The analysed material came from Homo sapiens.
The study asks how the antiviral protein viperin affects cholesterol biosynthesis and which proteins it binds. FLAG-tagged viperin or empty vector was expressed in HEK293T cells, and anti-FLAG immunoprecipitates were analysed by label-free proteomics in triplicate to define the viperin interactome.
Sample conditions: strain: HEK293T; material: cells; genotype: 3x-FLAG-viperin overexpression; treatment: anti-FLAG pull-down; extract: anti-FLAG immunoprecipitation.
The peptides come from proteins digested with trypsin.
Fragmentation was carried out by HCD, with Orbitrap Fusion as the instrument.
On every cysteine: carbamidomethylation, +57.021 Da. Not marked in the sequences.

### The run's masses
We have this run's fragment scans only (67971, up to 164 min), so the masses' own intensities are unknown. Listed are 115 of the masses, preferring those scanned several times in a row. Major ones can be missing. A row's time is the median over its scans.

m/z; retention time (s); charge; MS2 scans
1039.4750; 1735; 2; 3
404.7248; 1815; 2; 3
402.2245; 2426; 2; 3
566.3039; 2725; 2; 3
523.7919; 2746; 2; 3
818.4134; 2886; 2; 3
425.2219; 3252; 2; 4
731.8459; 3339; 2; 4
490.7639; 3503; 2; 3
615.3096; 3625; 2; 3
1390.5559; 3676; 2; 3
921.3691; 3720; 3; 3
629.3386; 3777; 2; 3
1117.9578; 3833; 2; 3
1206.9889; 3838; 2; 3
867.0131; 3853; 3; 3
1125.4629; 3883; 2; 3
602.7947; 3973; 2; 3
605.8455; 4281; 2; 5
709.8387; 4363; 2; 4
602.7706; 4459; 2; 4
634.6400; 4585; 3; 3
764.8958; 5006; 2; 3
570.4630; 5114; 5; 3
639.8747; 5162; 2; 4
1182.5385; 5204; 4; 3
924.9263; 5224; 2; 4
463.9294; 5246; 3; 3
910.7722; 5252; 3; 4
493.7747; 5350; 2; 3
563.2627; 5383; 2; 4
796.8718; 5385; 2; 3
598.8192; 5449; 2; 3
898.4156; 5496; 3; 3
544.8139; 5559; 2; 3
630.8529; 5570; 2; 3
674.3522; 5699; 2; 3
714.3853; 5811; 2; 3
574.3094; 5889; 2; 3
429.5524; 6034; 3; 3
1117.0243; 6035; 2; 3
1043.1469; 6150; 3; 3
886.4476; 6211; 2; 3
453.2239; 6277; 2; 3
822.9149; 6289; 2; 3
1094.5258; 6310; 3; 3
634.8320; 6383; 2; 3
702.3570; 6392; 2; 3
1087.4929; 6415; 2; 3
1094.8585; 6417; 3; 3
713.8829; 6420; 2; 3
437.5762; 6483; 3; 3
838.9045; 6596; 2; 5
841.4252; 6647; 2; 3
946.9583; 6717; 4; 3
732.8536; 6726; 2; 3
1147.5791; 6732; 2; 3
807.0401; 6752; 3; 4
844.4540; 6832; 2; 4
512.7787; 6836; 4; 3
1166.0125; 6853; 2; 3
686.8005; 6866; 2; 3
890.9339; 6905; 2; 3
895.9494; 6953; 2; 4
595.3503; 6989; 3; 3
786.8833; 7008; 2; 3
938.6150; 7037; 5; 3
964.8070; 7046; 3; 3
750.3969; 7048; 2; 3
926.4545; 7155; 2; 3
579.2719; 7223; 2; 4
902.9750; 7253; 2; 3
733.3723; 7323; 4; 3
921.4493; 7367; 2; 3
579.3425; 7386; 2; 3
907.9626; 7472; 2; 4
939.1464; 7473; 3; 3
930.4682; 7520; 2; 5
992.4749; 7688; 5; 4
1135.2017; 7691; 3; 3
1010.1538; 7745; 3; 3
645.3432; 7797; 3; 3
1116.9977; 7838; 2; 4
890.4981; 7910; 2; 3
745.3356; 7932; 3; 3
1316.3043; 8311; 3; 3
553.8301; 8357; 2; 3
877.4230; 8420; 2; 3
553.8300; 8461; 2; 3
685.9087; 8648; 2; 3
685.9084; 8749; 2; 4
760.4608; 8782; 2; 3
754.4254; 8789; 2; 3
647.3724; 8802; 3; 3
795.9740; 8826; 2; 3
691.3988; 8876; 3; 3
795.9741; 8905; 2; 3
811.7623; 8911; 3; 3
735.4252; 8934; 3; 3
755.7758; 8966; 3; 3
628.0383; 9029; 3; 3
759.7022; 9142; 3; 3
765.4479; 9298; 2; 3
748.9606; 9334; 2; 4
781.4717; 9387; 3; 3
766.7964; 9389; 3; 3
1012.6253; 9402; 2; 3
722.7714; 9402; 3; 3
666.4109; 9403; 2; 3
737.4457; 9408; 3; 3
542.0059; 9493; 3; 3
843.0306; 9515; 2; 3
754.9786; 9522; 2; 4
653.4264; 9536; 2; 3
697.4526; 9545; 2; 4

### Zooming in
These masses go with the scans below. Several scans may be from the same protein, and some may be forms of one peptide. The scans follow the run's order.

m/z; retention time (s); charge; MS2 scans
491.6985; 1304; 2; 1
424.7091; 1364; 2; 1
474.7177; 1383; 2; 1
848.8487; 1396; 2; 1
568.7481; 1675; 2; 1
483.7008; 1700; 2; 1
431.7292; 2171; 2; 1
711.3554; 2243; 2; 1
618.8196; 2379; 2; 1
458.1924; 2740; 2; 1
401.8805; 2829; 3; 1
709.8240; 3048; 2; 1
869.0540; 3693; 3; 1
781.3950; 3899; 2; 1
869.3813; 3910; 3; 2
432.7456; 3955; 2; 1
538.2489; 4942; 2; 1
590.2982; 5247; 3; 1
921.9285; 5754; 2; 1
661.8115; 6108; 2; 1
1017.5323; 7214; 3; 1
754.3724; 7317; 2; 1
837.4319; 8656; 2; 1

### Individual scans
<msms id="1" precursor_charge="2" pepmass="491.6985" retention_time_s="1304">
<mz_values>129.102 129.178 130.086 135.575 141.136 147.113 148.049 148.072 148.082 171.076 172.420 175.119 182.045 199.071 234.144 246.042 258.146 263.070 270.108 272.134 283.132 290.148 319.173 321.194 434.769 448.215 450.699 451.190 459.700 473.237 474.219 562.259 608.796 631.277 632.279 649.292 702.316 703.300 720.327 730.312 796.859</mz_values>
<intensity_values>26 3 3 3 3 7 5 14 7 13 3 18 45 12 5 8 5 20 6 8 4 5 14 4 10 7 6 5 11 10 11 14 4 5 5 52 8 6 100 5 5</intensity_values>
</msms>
Top candidate: DM[+15.9949]ASNEGSR (secure, 99%)
Source protein: RNA-binding protein 10 (RBM10, P98175)
Annotation: 175.12 y(1)+; 319.17 y(3)+; 448.22 y(4)+; 562.26 y(5)+; 649.29 y(6)+; 720.33 y(7)+; 263.07 b(2)+; 631.28 y(6)-H2O+; 702.32 y(7)-H2O+; 703.30 y(7)-NH3+; 199.07 b(2)-CH4SO+; 270.11 b(3)-CH4SO+; 459.70 precursor-CH4SO++

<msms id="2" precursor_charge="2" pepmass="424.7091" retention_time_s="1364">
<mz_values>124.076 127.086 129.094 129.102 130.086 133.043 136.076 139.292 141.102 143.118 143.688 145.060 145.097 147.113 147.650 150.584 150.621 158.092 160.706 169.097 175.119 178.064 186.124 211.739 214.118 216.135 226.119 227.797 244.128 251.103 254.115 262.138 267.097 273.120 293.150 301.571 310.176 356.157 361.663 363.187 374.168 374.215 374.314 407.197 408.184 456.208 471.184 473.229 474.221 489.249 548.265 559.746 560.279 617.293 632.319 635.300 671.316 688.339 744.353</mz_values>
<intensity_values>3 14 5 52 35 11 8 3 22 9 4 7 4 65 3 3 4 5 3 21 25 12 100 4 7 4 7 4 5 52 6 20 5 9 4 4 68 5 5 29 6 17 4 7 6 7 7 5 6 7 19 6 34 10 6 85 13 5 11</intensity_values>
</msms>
Top candidate: NVSGQTDK (probable, 95%)
Source protein: Centrosomal protein of 170 kDa (CEP170, Q5SW79)
Annotation: 147.11 y(1)+; 262.14 y(2)+; 363.19 y(3)+; 548.27 y(5)+; 635.30 y(6)+; 214.12 b(2)+; 129.10 y(1)-H2O+; 130.09 y(1)-NH3+; 244.13 y(2)-H2O+; 473.23 y(4)-H2O+; 474.22 y(4)-NH3+; 617.29 y(6)-H2O+; 186.12 a(2)+; 145.06 int(SG); 273.12 int(SGQ); 374.17 int(SGQT)

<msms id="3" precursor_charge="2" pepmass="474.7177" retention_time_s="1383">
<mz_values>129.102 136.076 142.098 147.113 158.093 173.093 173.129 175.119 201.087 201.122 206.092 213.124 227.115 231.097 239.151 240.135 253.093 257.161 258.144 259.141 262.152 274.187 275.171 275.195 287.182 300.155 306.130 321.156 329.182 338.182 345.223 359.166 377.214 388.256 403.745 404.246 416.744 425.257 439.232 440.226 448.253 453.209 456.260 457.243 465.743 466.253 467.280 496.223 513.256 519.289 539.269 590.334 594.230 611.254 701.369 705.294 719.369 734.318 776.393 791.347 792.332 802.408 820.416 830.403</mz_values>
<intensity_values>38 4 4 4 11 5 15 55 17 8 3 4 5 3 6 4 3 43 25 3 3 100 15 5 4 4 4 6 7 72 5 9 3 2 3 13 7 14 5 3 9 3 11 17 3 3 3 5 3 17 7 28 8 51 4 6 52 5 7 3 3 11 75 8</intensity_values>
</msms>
Top candidate: SRDHDYR (secure, 99%)
Source protein: RNA-binding protein 10 (RBM10, P98175)
Annotation: 175.12 y(1)+; 338.18 y(2)+; 453.21 y(3)+; 705.29 y(5)+; 359.17 b(3)+; 496.22 b(4)+; 611.25 b(5)+; 306.13 b(5)++; 158.09 y(1)-NH3+; 321.16 y(2)-NH3+; 227.12 b(2)-NH3+; 594.23 b(5)-NH3+; 136.08 imm(Y)

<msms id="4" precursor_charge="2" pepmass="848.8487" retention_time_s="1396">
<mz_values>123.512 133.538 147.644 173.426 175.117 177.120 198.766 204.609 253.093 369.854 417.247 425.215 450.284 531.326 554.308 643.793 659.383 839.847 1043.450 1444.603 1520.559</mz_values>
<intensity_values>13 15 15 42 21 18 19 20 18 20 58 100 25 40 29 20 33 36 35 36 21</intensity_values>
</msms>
Top candidate: HDDGTQSDSENAGAHR (uncertain, 60%)
Source protein: Centrosomal protein of 170 kDa (CEP170, Q5SW79), if the peptide is right
Annotation: 175.12 y(1)+; 1043.45 y(10)+; 1444.60 y(14)+; 253.09 b(2)+; 839.85 precursor-H2O++

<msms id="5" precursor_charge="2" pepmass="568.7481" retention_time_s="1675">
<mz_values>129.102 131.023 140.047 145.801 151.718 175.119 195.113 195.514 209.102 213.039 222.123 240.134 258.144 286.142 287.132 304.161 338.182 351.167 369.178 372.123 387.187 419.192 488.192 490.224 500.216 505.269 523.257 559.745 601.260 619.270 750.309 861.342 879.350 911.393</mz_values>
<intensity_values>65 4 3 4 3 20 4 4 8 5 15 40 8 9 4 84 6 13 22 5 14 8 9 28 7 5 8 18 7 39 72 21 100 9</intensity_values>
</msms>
Top candidate: EKEMEADER (secure, 99%)
Source protein: RNA-binding protein 25 (RBM25, P49756)
Annotation: 175.12 y(1)+; 304.16 y(2)+; 419.19 y(3)+; 490.22 y(4)+; 619.27 y(5)+; 750.31 y(6)+; 879.35 y(7)+; 258.14 b(2)+; 387.19 b(3)+; 287.13 y(2)-NH3+; 601.26 y(5)-H2O+; 861.34 y(7)-H2O+; 240.13 b(2)-H2O+; 369.18 b(3)-H2O+; 500.22 b(4)-H2O+; 559.75 precursor-H2O++

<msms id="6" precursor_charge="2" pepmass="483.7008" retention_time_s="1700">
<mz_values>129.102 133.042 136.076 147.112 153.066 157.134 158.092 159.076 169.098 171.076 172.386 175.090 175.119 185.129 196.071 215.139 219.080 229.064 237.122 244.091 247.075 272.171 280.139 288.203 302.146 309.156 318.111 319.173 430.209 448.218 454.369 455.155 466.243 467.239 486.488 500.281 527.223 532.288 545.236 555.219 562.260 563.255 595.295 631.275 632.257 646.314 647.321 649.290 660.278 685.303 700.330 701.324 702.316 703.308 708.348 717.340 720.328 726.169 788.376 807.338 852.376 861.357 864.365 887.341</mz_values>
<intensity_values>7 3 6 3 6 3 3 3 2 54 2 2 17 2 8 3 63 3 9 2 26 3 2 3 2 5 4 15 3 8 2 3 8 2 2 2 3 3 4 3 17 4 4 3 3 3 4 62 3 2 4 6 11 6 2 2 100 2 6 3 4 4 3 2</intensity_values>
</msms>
Relative to scan 1, the neutral mass is about 16.00 Da lighter. Recurring here: scan 1's y(1)+, y(3)+, y(4)+, y(5)+, y(6)+ and y(7)+. Moved by the same mass: scan 1's b(2)+ to 247.08.
Top candidate: DMASNEGSR (secure, 99%)
Source protein: RNA-binding protein 10 (RBM10, P98175)
Annotation: 175.12 y(1)+; 319.17 y(3)+; 448.22 y(4)+; 562.26 y(5)+; 649.29 y(6)+; 720.33 y(7)+; 247.08 b(2)+; 318.11 b(3)+; 158.09 y(1)-NH3+; 302.15 y(3)-NH3+; 430.21 y(4)-H2O+; 545.24 y(5)-NH3+; 631.28 y(6)-H2O+; 702.32 y(7)-H2O+; 703.31 y(7)-NH3+; 229.06 b(2)-H2O+; 219.08 a(2)+; 159.08 int(AS); 244.09 int(NE)

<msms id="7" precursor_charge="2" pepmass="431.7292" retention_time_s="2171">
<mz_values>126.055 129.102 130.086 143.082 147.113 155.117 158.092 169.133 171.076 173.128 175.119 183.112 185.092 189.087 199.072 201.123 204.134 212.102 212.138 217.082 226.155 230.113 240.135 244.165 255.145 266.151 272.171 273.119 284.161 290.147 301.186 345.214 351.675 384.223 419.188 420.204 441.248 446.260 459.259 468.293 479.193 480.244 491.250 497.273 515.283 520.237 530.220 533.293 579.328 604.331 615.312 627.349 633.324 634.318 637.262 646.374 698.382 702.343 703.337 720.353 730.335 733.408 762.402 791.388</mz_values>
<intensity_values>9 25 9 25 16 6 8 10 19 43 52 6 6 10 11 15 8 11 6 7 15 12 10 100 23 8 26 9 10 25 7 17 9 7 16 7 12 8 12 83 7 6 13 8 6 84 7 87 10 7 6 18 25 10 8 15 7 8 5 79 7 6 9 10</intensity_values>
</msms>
Top candidate: ESISTTPK (secure, 99%)
Source protein: Probable ATP-dependent RNA helicase DDX52 (DDX52, Q9Y2R4)
Annotation: 147.11 y(1)+; 244.17 y(2)+; 345.21 y(3)+; 446.26 y(4)+; 533.29 y(5)+; 646.37 y(6)+; 733.41 y(7)+; 217.08 b(2)+; 129.10 y(1)-H2O+; 130.09 y(1)-NH3+; 226.16 y(2)-H2O+; 515.28 y(5)-H2O+; 199.07 b(2)-H2O+; 189.09 a(2)+
Apparently also in the isolation window: AASLTEDR (2+), giving 143.08 b(2)+; 175.12 y(1)+; 230.11 b(3)+; 290.15 y(2)+; 419.19 y(3)+; 520.24 y(4)+; 633.32 y(5)+; 720.35 y(6)+; 791.39 y(7)+

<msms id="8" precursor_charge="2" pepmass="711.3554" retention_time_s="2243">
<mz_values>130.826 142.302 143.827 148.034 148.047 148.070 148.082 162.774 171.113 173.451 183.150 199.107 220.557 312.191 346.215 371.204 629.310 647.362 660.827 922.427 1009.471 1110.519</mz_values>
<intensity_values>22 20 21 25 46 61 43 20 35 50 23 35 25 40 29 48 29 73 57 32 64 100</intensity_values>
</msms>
Top candidate: TPLTSADEHVHSK (secure, 99%)
Source protein: Centrosomal protein of 170 kDa (CEP170, Q5SW79)
Annotation: 371.20 y(3)+; 922.43 y(8)+; 1009.47 y(9)+; 1110.52 y(10)+; 660.83 y(12)++; 199.11 b(2)+; 312.19 b(3)+; 171.11 a(2)+

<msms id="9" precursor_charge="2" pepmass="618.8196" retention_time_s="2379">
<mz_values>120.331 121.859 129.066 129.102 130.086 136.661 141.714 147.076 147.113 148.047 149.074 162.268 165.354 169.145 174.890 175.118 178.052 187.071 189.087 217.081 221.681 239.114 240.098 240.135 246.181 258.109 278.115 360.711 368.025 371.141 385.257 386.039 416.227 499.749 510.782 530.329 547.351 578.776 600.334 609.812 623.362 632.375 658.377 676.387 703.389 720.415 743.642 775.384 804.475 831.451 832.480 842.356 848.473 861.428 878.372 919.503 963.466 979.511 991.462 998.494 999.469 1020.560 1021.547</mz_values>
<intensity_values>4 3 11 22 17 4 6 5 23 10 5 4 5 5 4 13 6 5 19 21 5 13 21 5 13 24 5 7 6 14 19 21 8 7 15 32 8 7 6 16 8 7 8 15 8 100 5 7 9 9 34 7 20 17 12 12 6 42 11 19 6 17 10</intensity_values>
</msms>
Top candidate: SETDKETSLVK (secure, 99%)
Source protein: Centrosomal protein of 170 kDa (CEP170, Q5SW79)
Annotation: 147.11 y(1)+; 246.18 y(2)+; 676.39 y(6)+; 804.48 y(7)+; 919.50 y(8)+; 1020.56 y(9)+; 510.78 y(9)++; 217.08 b(2)+; 878.37 b(8)+; 991.46 b(9)+; 129.10 y(1)-H2O+; 130.09 y(1)-NH3+; 658.38 y(6)-H2O+; 189.09 a(2)+; 963.47 a(9)+; 609.81 precursor-H2O++

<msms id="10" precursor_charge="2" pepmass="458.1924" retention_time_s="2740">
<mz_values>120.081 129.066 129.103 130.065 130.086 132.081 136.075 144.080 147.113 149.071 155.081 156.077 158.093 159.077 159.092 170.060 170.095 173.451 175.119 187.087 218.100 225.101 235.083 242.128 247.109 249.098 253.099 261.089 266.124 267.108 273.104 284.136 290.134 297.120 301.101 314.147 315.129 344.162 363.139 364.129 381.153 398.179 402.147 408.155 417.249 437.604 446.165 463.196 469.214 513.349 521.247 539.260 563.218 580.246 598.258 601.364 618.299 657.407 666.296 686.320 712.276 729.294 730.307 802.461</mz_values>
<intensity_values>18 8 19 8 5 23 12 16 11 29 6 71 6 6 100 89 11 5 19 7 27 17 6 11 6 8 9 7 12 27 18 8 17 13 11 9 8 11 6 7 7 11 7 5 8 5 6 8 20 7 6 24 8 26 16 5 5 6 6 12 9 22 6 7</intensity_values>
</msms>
Top candidate: WMEANQH (secure, 99%)
Source protein: RNA-binding protein 10 (RBM10, P98175)
Annotation: 156.08 y(1)+; 284.14 y(2)+; 398.18 y(3)+; 469.21 y(4)+; 598.26 y(5)+; 729.29 y(6)+; 266.12 y(2)-H2O+; 267.11 y(2)-NH3+; 381.15 y(3)-NH3+; 580.25 y(5)-H2O+; 712.28 y(6)-NH3+; 290.13 a(2)+; 297.12 int(EAN-H2O); 314.15 int(ANQ); 315.13 int(EAN); 159.09 imm(W)

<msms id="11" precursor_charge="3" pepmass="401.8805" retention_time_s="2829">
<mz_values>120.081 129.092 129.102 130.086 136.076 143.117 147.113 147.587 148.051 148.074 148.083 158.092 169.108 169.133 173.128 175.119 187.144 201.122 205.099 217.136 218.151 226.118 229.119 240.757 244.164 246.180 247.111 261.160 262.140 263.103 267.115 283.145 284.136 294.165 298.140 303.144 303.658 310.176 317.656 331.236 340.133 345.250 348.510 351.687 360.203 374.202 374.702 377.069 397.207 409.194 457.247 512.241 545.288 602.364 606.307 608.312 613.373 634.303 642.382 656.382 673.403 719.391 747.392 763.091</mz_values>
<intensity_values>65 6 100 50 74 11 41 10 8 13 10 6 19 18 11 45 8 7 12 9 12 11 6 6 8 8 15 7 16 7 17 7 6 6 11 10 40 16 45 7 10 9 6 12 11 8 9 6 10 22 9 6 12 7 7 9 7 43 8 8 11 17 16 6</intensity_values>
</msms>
Top candidate: HRDPQLFYK (secure, 99%)
Source protein: Vacuolar protein sorting-associated protein 18 homolog (VPS18, Q9P253)
Annotation: 147.11 y(1)+; 310.18 y(2)+; 457.25 y(3)+; 294.17 b(2)+; 147.59 b(2)++; 409.19 b(3)+; 205.10 b(3)++; 634.30 b(5)+; 317.66 b(5)++; 747.39 b(6)+; 374.20 b(6)++; 129.10 y(1)-H2O+; 130.09 y(1)-NH3+; 606.31 a(5)+; 719.39 a(6)+; 120.08 imm(F); 136.08 imm(Y)

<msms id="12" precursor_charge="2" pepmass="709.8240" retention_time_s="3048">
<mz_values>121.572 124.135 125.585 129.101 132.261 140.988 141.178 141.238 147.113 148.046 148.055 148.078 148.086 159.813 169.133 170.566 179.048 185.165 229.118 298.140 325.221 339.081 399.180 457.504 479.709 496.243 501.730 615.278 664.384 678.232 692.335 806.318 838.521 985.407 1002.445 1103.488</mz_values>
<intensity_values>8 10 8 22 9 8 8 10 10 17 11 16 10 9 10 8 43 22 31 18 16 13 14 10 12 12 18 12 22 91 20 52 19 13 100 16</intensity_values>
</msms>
Top candidate: IDSTPVKPAGGGCC (secure, 99%)
Source protein: Ras-related protein Rab-1B (RAB1B, Q9H0U4) (or a close relative)
Annotation: 179.05 y(1)+; 339.08 y(2)+; 678.23 y(7)+; 806.32 y(8)+; 1002.45 y(10)+; 501.73 y(10)++; 1103.49 y(11)+; 229.12 b(2)+; 985.41 y(10)-NH3+; 298.14 b(3)-H2O+; 399.18 b(4)-H2O+; 496.24 b(5)-H2O+; 325.22 int(PVK)

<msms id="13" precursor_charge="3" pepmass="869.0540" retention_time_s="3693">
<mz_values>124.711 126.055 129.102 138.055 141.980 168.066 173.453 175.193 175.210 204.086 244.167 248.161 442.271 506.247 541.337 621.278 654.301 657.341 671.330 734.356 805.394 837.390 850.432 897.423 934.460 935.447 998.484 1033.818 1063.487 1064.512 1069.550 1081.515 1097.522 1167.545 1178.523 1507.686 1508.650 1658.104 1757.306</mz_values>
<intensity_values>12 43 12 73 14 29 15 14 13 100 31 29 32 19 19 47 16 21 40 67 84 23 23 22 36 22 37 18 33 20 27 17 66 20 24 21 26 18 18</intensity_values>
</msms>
Top candidate: ASNGNARPETVTNDDEEALDEETK (probable, 90%)
Source protein: RNA-binding protein 25 (RBM25, P49756)
Annotation: 248.16 y(2)+; 506.25 y(4)+; 621.28 y(5)+; 734.36 y(6)+; 805.39 y(7)+; 934.46 y(8)+; 1063.49 y(9)+; 1178.52 y(10)+; 1508.65 y(13)+; 1081.52 y(19)++; 671.33 b(7)+; 897.42 b(9)+; 998.48 b(10)+; 1097.52 b(11)+; 129.10 y(1)-H2O+; 654.30 b(7)-NH3+; 1069.55 a(11)+

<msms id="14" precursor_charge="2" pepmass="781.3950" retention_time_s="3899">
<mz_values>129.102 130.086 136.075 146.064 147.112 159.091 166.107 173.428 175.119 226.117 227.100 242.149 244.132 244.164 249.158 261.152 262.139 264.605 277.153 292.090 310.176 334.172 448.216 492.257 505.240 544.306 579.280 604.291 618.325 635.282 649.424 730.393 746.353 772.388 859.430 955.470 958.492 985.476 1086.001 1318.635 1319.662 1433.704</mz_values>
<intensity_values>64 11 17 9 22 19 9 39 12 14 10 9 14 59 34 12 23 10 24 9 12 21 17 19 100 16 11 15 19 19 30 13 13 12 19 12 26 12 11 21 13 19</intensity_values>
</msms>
Top candidate: KDSSSVVEWTQAPK (secure, 99%)
Source protein: TBC1 domain family member 15 (TBC1D15, Q8TC07)
Annotation: 147.11 y(1)+; 244.16 y(2)+; 544.31 y(5)+; 730.39 y(6)+; 859.43 y(7)+; 958.49 y(8)+; 1433.70 y(13)+; 244.13 b(2)+; 604.29 b(6)+; 1318.64 b(12)+; 129.10 y(1)-H2O+; 130.09 y(1)-NH3+; 226.12 b(2)-H2O+; 227.10 b(2)-NH3+; 772.39 precursor-H2O++; 159.09 imm(W)

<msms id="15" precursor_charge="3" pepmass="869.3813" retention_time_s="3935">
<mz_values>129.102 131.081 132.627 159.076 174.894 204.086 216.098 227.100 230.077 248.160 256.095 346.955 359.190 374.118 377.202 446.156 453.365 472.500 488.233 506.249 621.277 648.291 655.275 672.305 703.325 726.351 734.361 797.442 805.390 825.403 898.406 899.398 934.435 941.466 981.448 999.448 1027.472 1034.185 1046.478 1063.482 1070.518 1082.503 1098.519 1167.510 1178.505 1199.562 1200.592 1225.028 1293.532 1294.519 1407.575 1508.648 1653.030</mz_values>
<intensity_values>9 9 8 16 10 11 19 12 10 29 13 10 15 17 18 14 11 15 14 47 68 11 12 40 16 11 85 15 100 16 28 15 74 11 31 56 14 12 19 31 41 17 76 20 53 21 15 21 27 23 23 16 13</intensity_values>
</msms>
Compared with scan 13, this peptide measures about 0.98 Da heavier. The peaks in common include that scan's y(2)+, y(4)+, y(5)+, y(6)+, y(7)+, y(9)+ and y(10)+. Moved by the same mass: scan 13's b(7)+ to 672.31, b(9)+ to 898.41, b(10)+ to 999.45, b(11)+ to 1098.52.
Top candidate: ASN[+0.9840]GNARPETVTNDDEEALDEETK (favoured, 65%); alternatively ASNGN[+0.9840]ARPETVTNDDEEALDEETK (outside chance, 25%)
Source protein: RNA-binding protein 25 (RBM25, P49756)
Annotation (best match): 248.16 y(2)+; 377.20 y(3)+; 506.25 y(4)+; 621.28 y(5)+; 734.36 y(6)+; 805.39 y(7)+; 934.44 y(8)+; 1063.48 y(9)+; 1178.51 y(10)+; 1293.53 y(11)+; 1407.58 y(12)+; 159.08 b(2)+; 672.31 b(7)+; 898.41 b(9)+; 999.45 b(10)+; 1098.52 b(11)+; 1199.56 b(12)+; 129.10 y(1)-H2O+; 359.19 y(3)-H2O+; 488.23 y(4)-H2O+; 256.10 b(3)-H2O+; 655.28 b(7)-NH3+; 981.45 b(10)-H2O+; 131.08 a(2)+; 1070.52 a(11)+; 216.10 int(TN); 230.08 int(ND); 374.12 int(DEE)

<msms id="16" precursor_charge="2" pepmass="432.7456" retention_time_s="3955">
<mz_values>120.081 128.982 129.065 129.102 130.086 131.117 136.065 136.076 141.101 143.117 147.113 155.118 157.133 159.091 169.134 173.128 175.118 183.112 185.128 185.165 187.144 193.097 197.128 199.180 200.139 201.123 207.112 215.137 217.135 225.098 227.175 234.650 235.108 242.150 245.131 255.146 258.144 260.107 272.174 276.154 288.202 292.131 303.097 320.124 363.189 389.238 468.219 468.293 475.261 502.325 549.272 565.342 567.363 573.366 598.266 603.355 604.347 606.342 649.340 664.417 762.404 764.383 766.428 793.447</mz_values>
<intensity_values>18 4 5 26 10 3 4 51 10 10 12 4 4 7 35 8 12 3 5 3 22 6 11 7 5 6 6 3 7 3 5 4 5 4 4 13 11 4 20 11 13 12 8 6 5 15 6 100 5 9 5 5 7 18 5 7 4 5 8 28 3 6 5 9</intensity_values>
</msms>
Top candidate: AGYAILEK (secure, 99%)
Source protein: RNA-binding protein 10 (RBM10, P98175)
Annotation: 147.11 y(1)+; 276.15 y(2)+; 389.24 y(3)+; 502.33 y(4)+; 573.37 y(5)+; 793.45 y(7)+; 129.07 b(2)+; 292.13 b(3)+; 129.10 y(1)-H2O+; 130.09 y(1)-NH3+; 258.14 y(2)-H2O+; 136.08 imm(Y)

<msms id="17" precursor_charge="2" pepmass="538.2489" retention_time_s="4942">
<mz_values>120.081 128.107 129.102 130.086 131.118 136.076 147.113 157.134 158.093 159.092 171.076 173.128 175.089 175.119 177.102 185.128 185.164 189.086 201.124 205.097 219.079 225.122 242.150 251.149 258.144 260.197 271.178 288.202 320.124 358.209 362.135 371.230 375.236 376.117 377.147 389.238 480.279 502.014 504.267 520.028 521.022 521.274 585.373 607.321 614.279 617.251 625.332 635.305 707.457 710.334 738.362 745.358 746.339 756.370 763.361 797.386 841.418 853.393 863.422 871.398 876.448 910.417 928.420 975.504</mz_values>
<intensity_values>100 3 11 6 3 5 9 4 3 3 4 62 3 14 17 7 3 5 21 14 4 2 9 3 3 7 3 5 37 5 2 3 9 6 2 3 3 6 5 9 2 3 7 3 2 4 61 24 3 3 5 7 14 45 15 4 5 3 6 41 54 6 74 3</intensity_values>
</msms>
Top candidate: FGDMSYSIR (secure, 99%)
Source protein: Tumor protein D53 (TPD52L1, Q16890)
Annotation: 175.12 y(1)+; 288.20 y(2)+; 375.24 y(3)+; 625.33 y(5)+; 756.37 y(6)+; 871.40 y(7)+; 928.42 y(8)+; 205.10 b(2)+; 320.12 b(3)+; 158.09 y(1)-NH3+; 271.18 y(2)-NH3+; 358.21 y(3)-NH3+; 521.27 y(4)-NH3+; 607.32 y(5)-H2O+; 738.36 y(6)-H2O+; 853.39 y(7)-H2O+; 910.42 y(8)-H2O+; 177.10 a(2)+; 219.08 int(MS); 120.08 imm(F); 136.08 imm(Y)
Apparently also in the isolation window: TVLQMDELK (2+), giving 147.11 y(1)+; 201.12 b(2)+; 260.20 y(2)+; 389.24 y(3)+; 504.27 y(4)+; 635.31 y(5)+; 763.36 y(6)+; 876.45 y(7)+

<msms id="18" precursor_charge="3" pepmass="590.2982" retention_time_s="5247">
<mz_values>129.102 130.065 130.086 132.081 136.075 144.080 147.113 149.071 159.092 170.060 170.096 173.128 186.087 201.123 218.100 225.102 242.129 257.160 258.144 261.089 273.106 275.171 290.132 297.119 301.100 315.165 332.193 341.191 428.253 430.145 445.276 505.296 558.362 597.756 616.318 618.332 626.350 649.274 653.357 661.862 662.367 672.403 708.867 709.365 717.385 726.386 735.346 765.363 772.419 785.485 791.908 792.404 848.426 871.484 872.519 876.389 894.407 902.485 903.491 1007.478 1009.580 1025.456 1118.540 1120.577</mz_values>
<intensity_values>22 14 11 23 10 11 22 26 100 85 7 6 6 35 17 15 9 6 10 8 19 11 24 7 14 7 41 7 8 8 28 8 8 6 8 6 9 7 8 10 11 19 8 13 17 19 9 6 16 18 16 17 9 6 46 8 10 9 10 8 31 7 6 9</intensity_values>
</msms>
Top candidate: WMEANQHSLNILGQK (secure, 99%)
Source protein: RNA-binding protein 10 (RBM10, P98175)
Annotation: 147.11 y(1)+; 275.17 y(2)+; 332.19 y(3)+; 445.28 y(4)+; 558.36 y(5)+; 672.40 y(6)+; 785.49 y(7)+; 872.52 y(8)+; 1009.58 y(9)+; 505.30 y(9)++; 626.35 y(11)++; 661.86 y(12)++; 726.39 y(13)++; 791.91 y(14)++; 129.10 y(1)-H2O+; 130.09 y(1)-NH3+; 257.16 y(2)-H2O+; 258.14 y(2)-NH3+; 315.17 y(3)-NH3+; 428.25 y(4)-NH3+; 653.36 y(12)-NH3++; 717.39 y(13)-H2O++; 597.76 b(10)-NH3++; 290.13 a(2)+; 173.13 int(SL-CO); 186.09 int(AN); 201.12 int(SL); 261.09 int(ME); 159.09 imm(W); 662.37 y(12)++ M+1; 792.40 y(14)++ M+1

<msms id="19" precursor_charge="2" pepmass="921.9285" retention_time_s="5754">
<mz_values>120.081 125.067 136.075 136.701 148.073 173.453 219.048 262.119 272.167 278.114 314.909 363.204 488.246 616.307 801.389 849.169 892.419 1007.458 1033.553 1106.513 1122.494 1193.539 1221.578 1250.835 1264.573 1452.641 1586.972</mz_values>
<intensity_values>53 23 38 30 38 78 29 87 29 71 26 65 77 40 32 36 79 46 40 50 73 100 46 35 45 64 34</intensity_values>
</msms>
Top candidate: YGGISTASVDFEQPTRD (secure, 99%)
Source protein: RNA-binding protein 10 (RBM10, P98175)
Annotation: 488.25 y(4)+; 616.31 y(5)+; 892.42 y(7)+; 1007.46 y(8)+; 1106.51 y(9)+; 1193.54 y(10)+; 1264.57 y(11)+; 278.11 b(3)+; 1452.64 b(14)+; 120.08 imm(F); 136.08 imm(Y)

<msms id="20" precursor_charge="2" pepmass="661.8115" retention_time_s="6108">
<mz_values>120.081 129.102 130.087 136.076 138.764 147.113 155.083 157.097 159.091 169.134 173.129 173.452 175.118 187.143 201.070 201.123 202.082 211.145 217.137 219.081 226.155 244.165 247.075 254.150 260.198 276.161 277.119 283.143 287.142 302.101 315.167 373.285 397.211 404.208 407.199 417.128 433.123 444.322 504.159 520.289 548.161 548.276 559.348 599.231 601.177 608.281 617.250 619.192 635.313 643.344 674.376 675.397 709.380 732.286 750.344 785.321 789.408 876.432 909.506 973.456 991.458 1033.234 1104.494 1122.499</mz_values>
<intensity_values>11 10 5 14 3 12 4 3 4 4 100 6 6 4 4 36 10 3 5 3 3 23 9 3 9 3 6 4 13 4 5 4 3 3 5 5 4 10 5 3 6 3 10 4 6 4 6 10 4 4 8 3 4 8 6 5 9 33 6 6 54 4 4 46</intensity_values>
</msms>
Top candidate: SLMDSDDDALLK (secure, 99%)
Source protein: Short-chain dehydrogenase/reductase 3 (DHRS3, O75911)
Annotation: 147.11 y(1)+; 260.20 y(2)+; 373.29 y(3)+; 444.32 y(4)+; 559.35 y(5)+; 674.38 y(6)+; 789.41 y(7)+; 876.43 y(8)+; 991.46 y(9)+; 1122.50 y(10)+; 201.12 b(2)+; 129.10 y(1)-H2O+; 130.09 y(1)-NH3+; 973.46 y(9)-H2O+; 1104.49 y(10)-H2O+; 173.13 a(2)+; 219.08 int(MD-CO); 247.08 int(MD); 302.10 int(DDA); 417.13 int(DDDA); 433.12 int(DSDD)

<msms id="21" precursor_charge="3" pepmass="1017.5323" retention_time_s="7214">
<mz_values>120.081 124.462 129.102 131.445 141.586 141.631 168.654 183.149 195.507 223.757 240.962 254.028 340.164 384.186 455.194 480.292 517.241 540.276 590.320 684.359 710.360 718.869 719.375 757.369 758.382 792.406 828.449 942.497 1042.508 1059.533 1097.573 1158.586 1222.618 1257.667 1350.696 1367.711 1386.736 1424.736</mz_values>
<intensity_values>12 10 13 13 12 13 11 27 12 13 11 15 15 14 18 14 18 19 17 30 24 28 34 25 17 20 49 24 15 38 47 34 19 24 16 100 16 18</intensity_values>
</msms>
Top candidate: unidentified

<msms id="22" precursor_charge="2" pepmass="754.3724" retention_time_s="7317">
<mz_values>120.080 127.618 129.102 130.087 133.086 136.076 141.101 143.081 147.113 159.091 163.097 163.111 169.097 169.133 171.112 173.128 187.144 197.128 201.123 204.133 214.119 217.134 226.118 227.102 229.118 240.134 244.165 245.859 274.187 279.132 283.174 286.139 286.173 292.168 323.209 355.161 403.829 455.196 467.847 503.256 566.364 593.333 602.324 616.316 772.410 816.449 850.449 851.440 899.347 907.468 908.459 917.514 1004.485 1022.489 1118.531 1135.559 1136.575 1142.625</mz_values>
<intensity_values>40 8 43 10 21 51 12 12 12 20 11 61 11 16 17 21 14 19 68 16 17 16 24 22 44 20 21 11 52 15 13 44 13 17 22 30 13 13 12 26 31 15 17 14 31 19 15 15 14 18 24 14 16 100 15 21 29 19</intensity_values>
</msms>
Top candidate: DLGSLN[+0.9840]GTFVNDVR (probable, 90%)
Source protein: Centrosomal protein of 170 kDa (CEP170, Q5SW79)
Annotation: 274.19 y(2)+; 503.26 y(4)+; 602.32 y(5)+; 907.47 y(8)+; 1022.49 y(9)+; 229.12 b(2)+; 286.14 b(3)+; 1004.49 y(9)-H2O+; 355.16 b(4)-H2O+; 201.12 a(2)+; 120.08 imm(F)

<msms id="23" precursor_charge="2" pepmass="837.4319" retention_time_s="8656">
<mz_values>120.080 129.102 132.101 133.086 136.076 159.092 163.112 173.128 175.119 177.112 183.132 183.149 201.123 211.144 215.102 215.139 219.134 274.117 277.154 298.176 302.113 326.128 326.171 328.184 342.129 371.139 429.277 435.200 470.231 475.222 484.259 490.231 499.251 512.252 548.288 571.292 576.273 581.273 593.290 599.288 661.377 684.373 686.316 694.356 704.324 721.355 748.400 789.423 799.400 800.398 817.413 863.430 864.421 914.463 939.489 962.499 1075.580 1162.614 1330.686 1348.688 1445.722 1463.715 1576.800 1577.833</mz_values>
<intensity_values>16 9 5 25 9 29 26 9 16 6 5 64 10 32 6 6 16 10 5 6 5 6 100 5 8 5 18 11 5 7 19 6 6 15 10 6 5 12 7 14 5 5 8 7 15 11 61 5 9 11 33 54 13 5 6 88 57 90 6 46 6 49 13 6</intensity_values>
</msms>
Top candidate: PLDWSIVDSILMER (secure, 99%)
Source protein: RNA-binding protein 25 (RBM25, P49756)
Annotation: 175.12 y(1)+; 435.20 y(3)+; 548.29 y(4)+; 661.38 y(5)+; 748.40 y(6)+; 863.43 y(7)+; 962.50 y(8)+; 1075.58 y(9)+; 1162.61 y(10)+; 1348.69 y(11)+; 1463.72 y(12)+; 1576.80 y(13)+; 211.14 b(2)+; 326.17 b(3)+; 512.25 b(4)+; 599.29 b(5)+; 1330.69 y(11)-H2O+; 1445.72 y(12)-H2O+; 581.27 b(5)-H2O+; 694.36 b(6)-H2O+; 183.15 a(2)+; 298.18 a(3)+; 484.26 a(4)+; 173.13 int(SI-CO); 201.12 int(SI); 215.10 int(VD); 274.12 int(WS); 302.11 int(DW); 328.18 int(IVD); 159.09 imm(W)

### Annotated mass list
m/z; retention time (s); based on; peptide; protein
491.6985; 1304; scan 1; DM[+15.9949]ASNEGSR; RBM10
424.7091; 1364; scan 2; NVSGQTDK; CEP170
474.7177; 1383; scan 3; SRDHDYR; RBM10
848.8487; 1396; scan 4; HDDGTQSDSENAGAHR (uncertain); CEP170, if the peptide is right
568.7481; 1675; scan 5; EKEMEADER; RBM25
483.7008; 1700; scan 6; DMASNEGSR; RBM10
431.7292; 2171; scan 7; ESISTTPK; DDX52
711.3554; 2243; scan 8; TPLTSADEHVHSK; CEP170
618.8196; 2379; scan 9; SETDKETSLVK; CEP170
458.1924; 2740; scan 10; WMEANQH; RBM10
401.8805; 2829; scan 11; HRDPQLFYK; VPS18
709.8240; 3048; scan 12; IDSTPVKPAGGGCC; RAB1B (or a close relative)
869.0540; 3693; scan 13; ASNGNARPETVTNDDEEALDEETK; RBM25
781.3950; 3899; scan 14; KDSSSVVEWTQAPK; TBC1D15
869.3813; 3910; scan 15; ASN[+0.9840]GNARPETVTNDDEEALDEETK (site uncertain); RBM25
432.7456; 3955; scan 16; AGYAILEK; RBM10
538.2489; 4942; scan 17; FGDMSYSIR; TPD52L1
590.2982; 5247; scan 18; WMEANQHSLNILGQK; RBM10
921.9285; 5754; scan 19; YGGISTASVDFEQPTRD; RBM10
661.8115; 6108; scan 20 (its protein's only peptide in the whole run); SLMDSDDDALLK; DHRS3 (rests on one peptide)
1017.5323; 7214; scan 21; unknown; -
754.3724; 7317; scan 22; DLGSLN[+0.9840]GTFVNDVR; CEP170
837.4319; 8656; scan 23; PLDWSIVDSILMER; RBM25

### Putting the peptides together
- Scans 1, 3, 6, 10, 16, 18 and 19: 6 peptides of RNA-binding protein 10 (RBM10, P98175). These scans cover residues 31-37, 187-201, 388-396, 692-699 and 838-854 of its 930 residues.
- Scans 2, 8, 9 and 22: 4 peptides of Centrosomal protein of 170 kDa (CEP170, Q5SW79). These scans cover residues 59-72, 732-742, 768-775 and 1055-1067 of its 1584 residues. Scan 4 may belong here too.
- Scans 5, 13, 15 and 23: 3 peptides of RNA-binding protein 25 (RBM25, P49756). These scans cover residues 178-201, 526-534 and 756-769 of its 843 residues.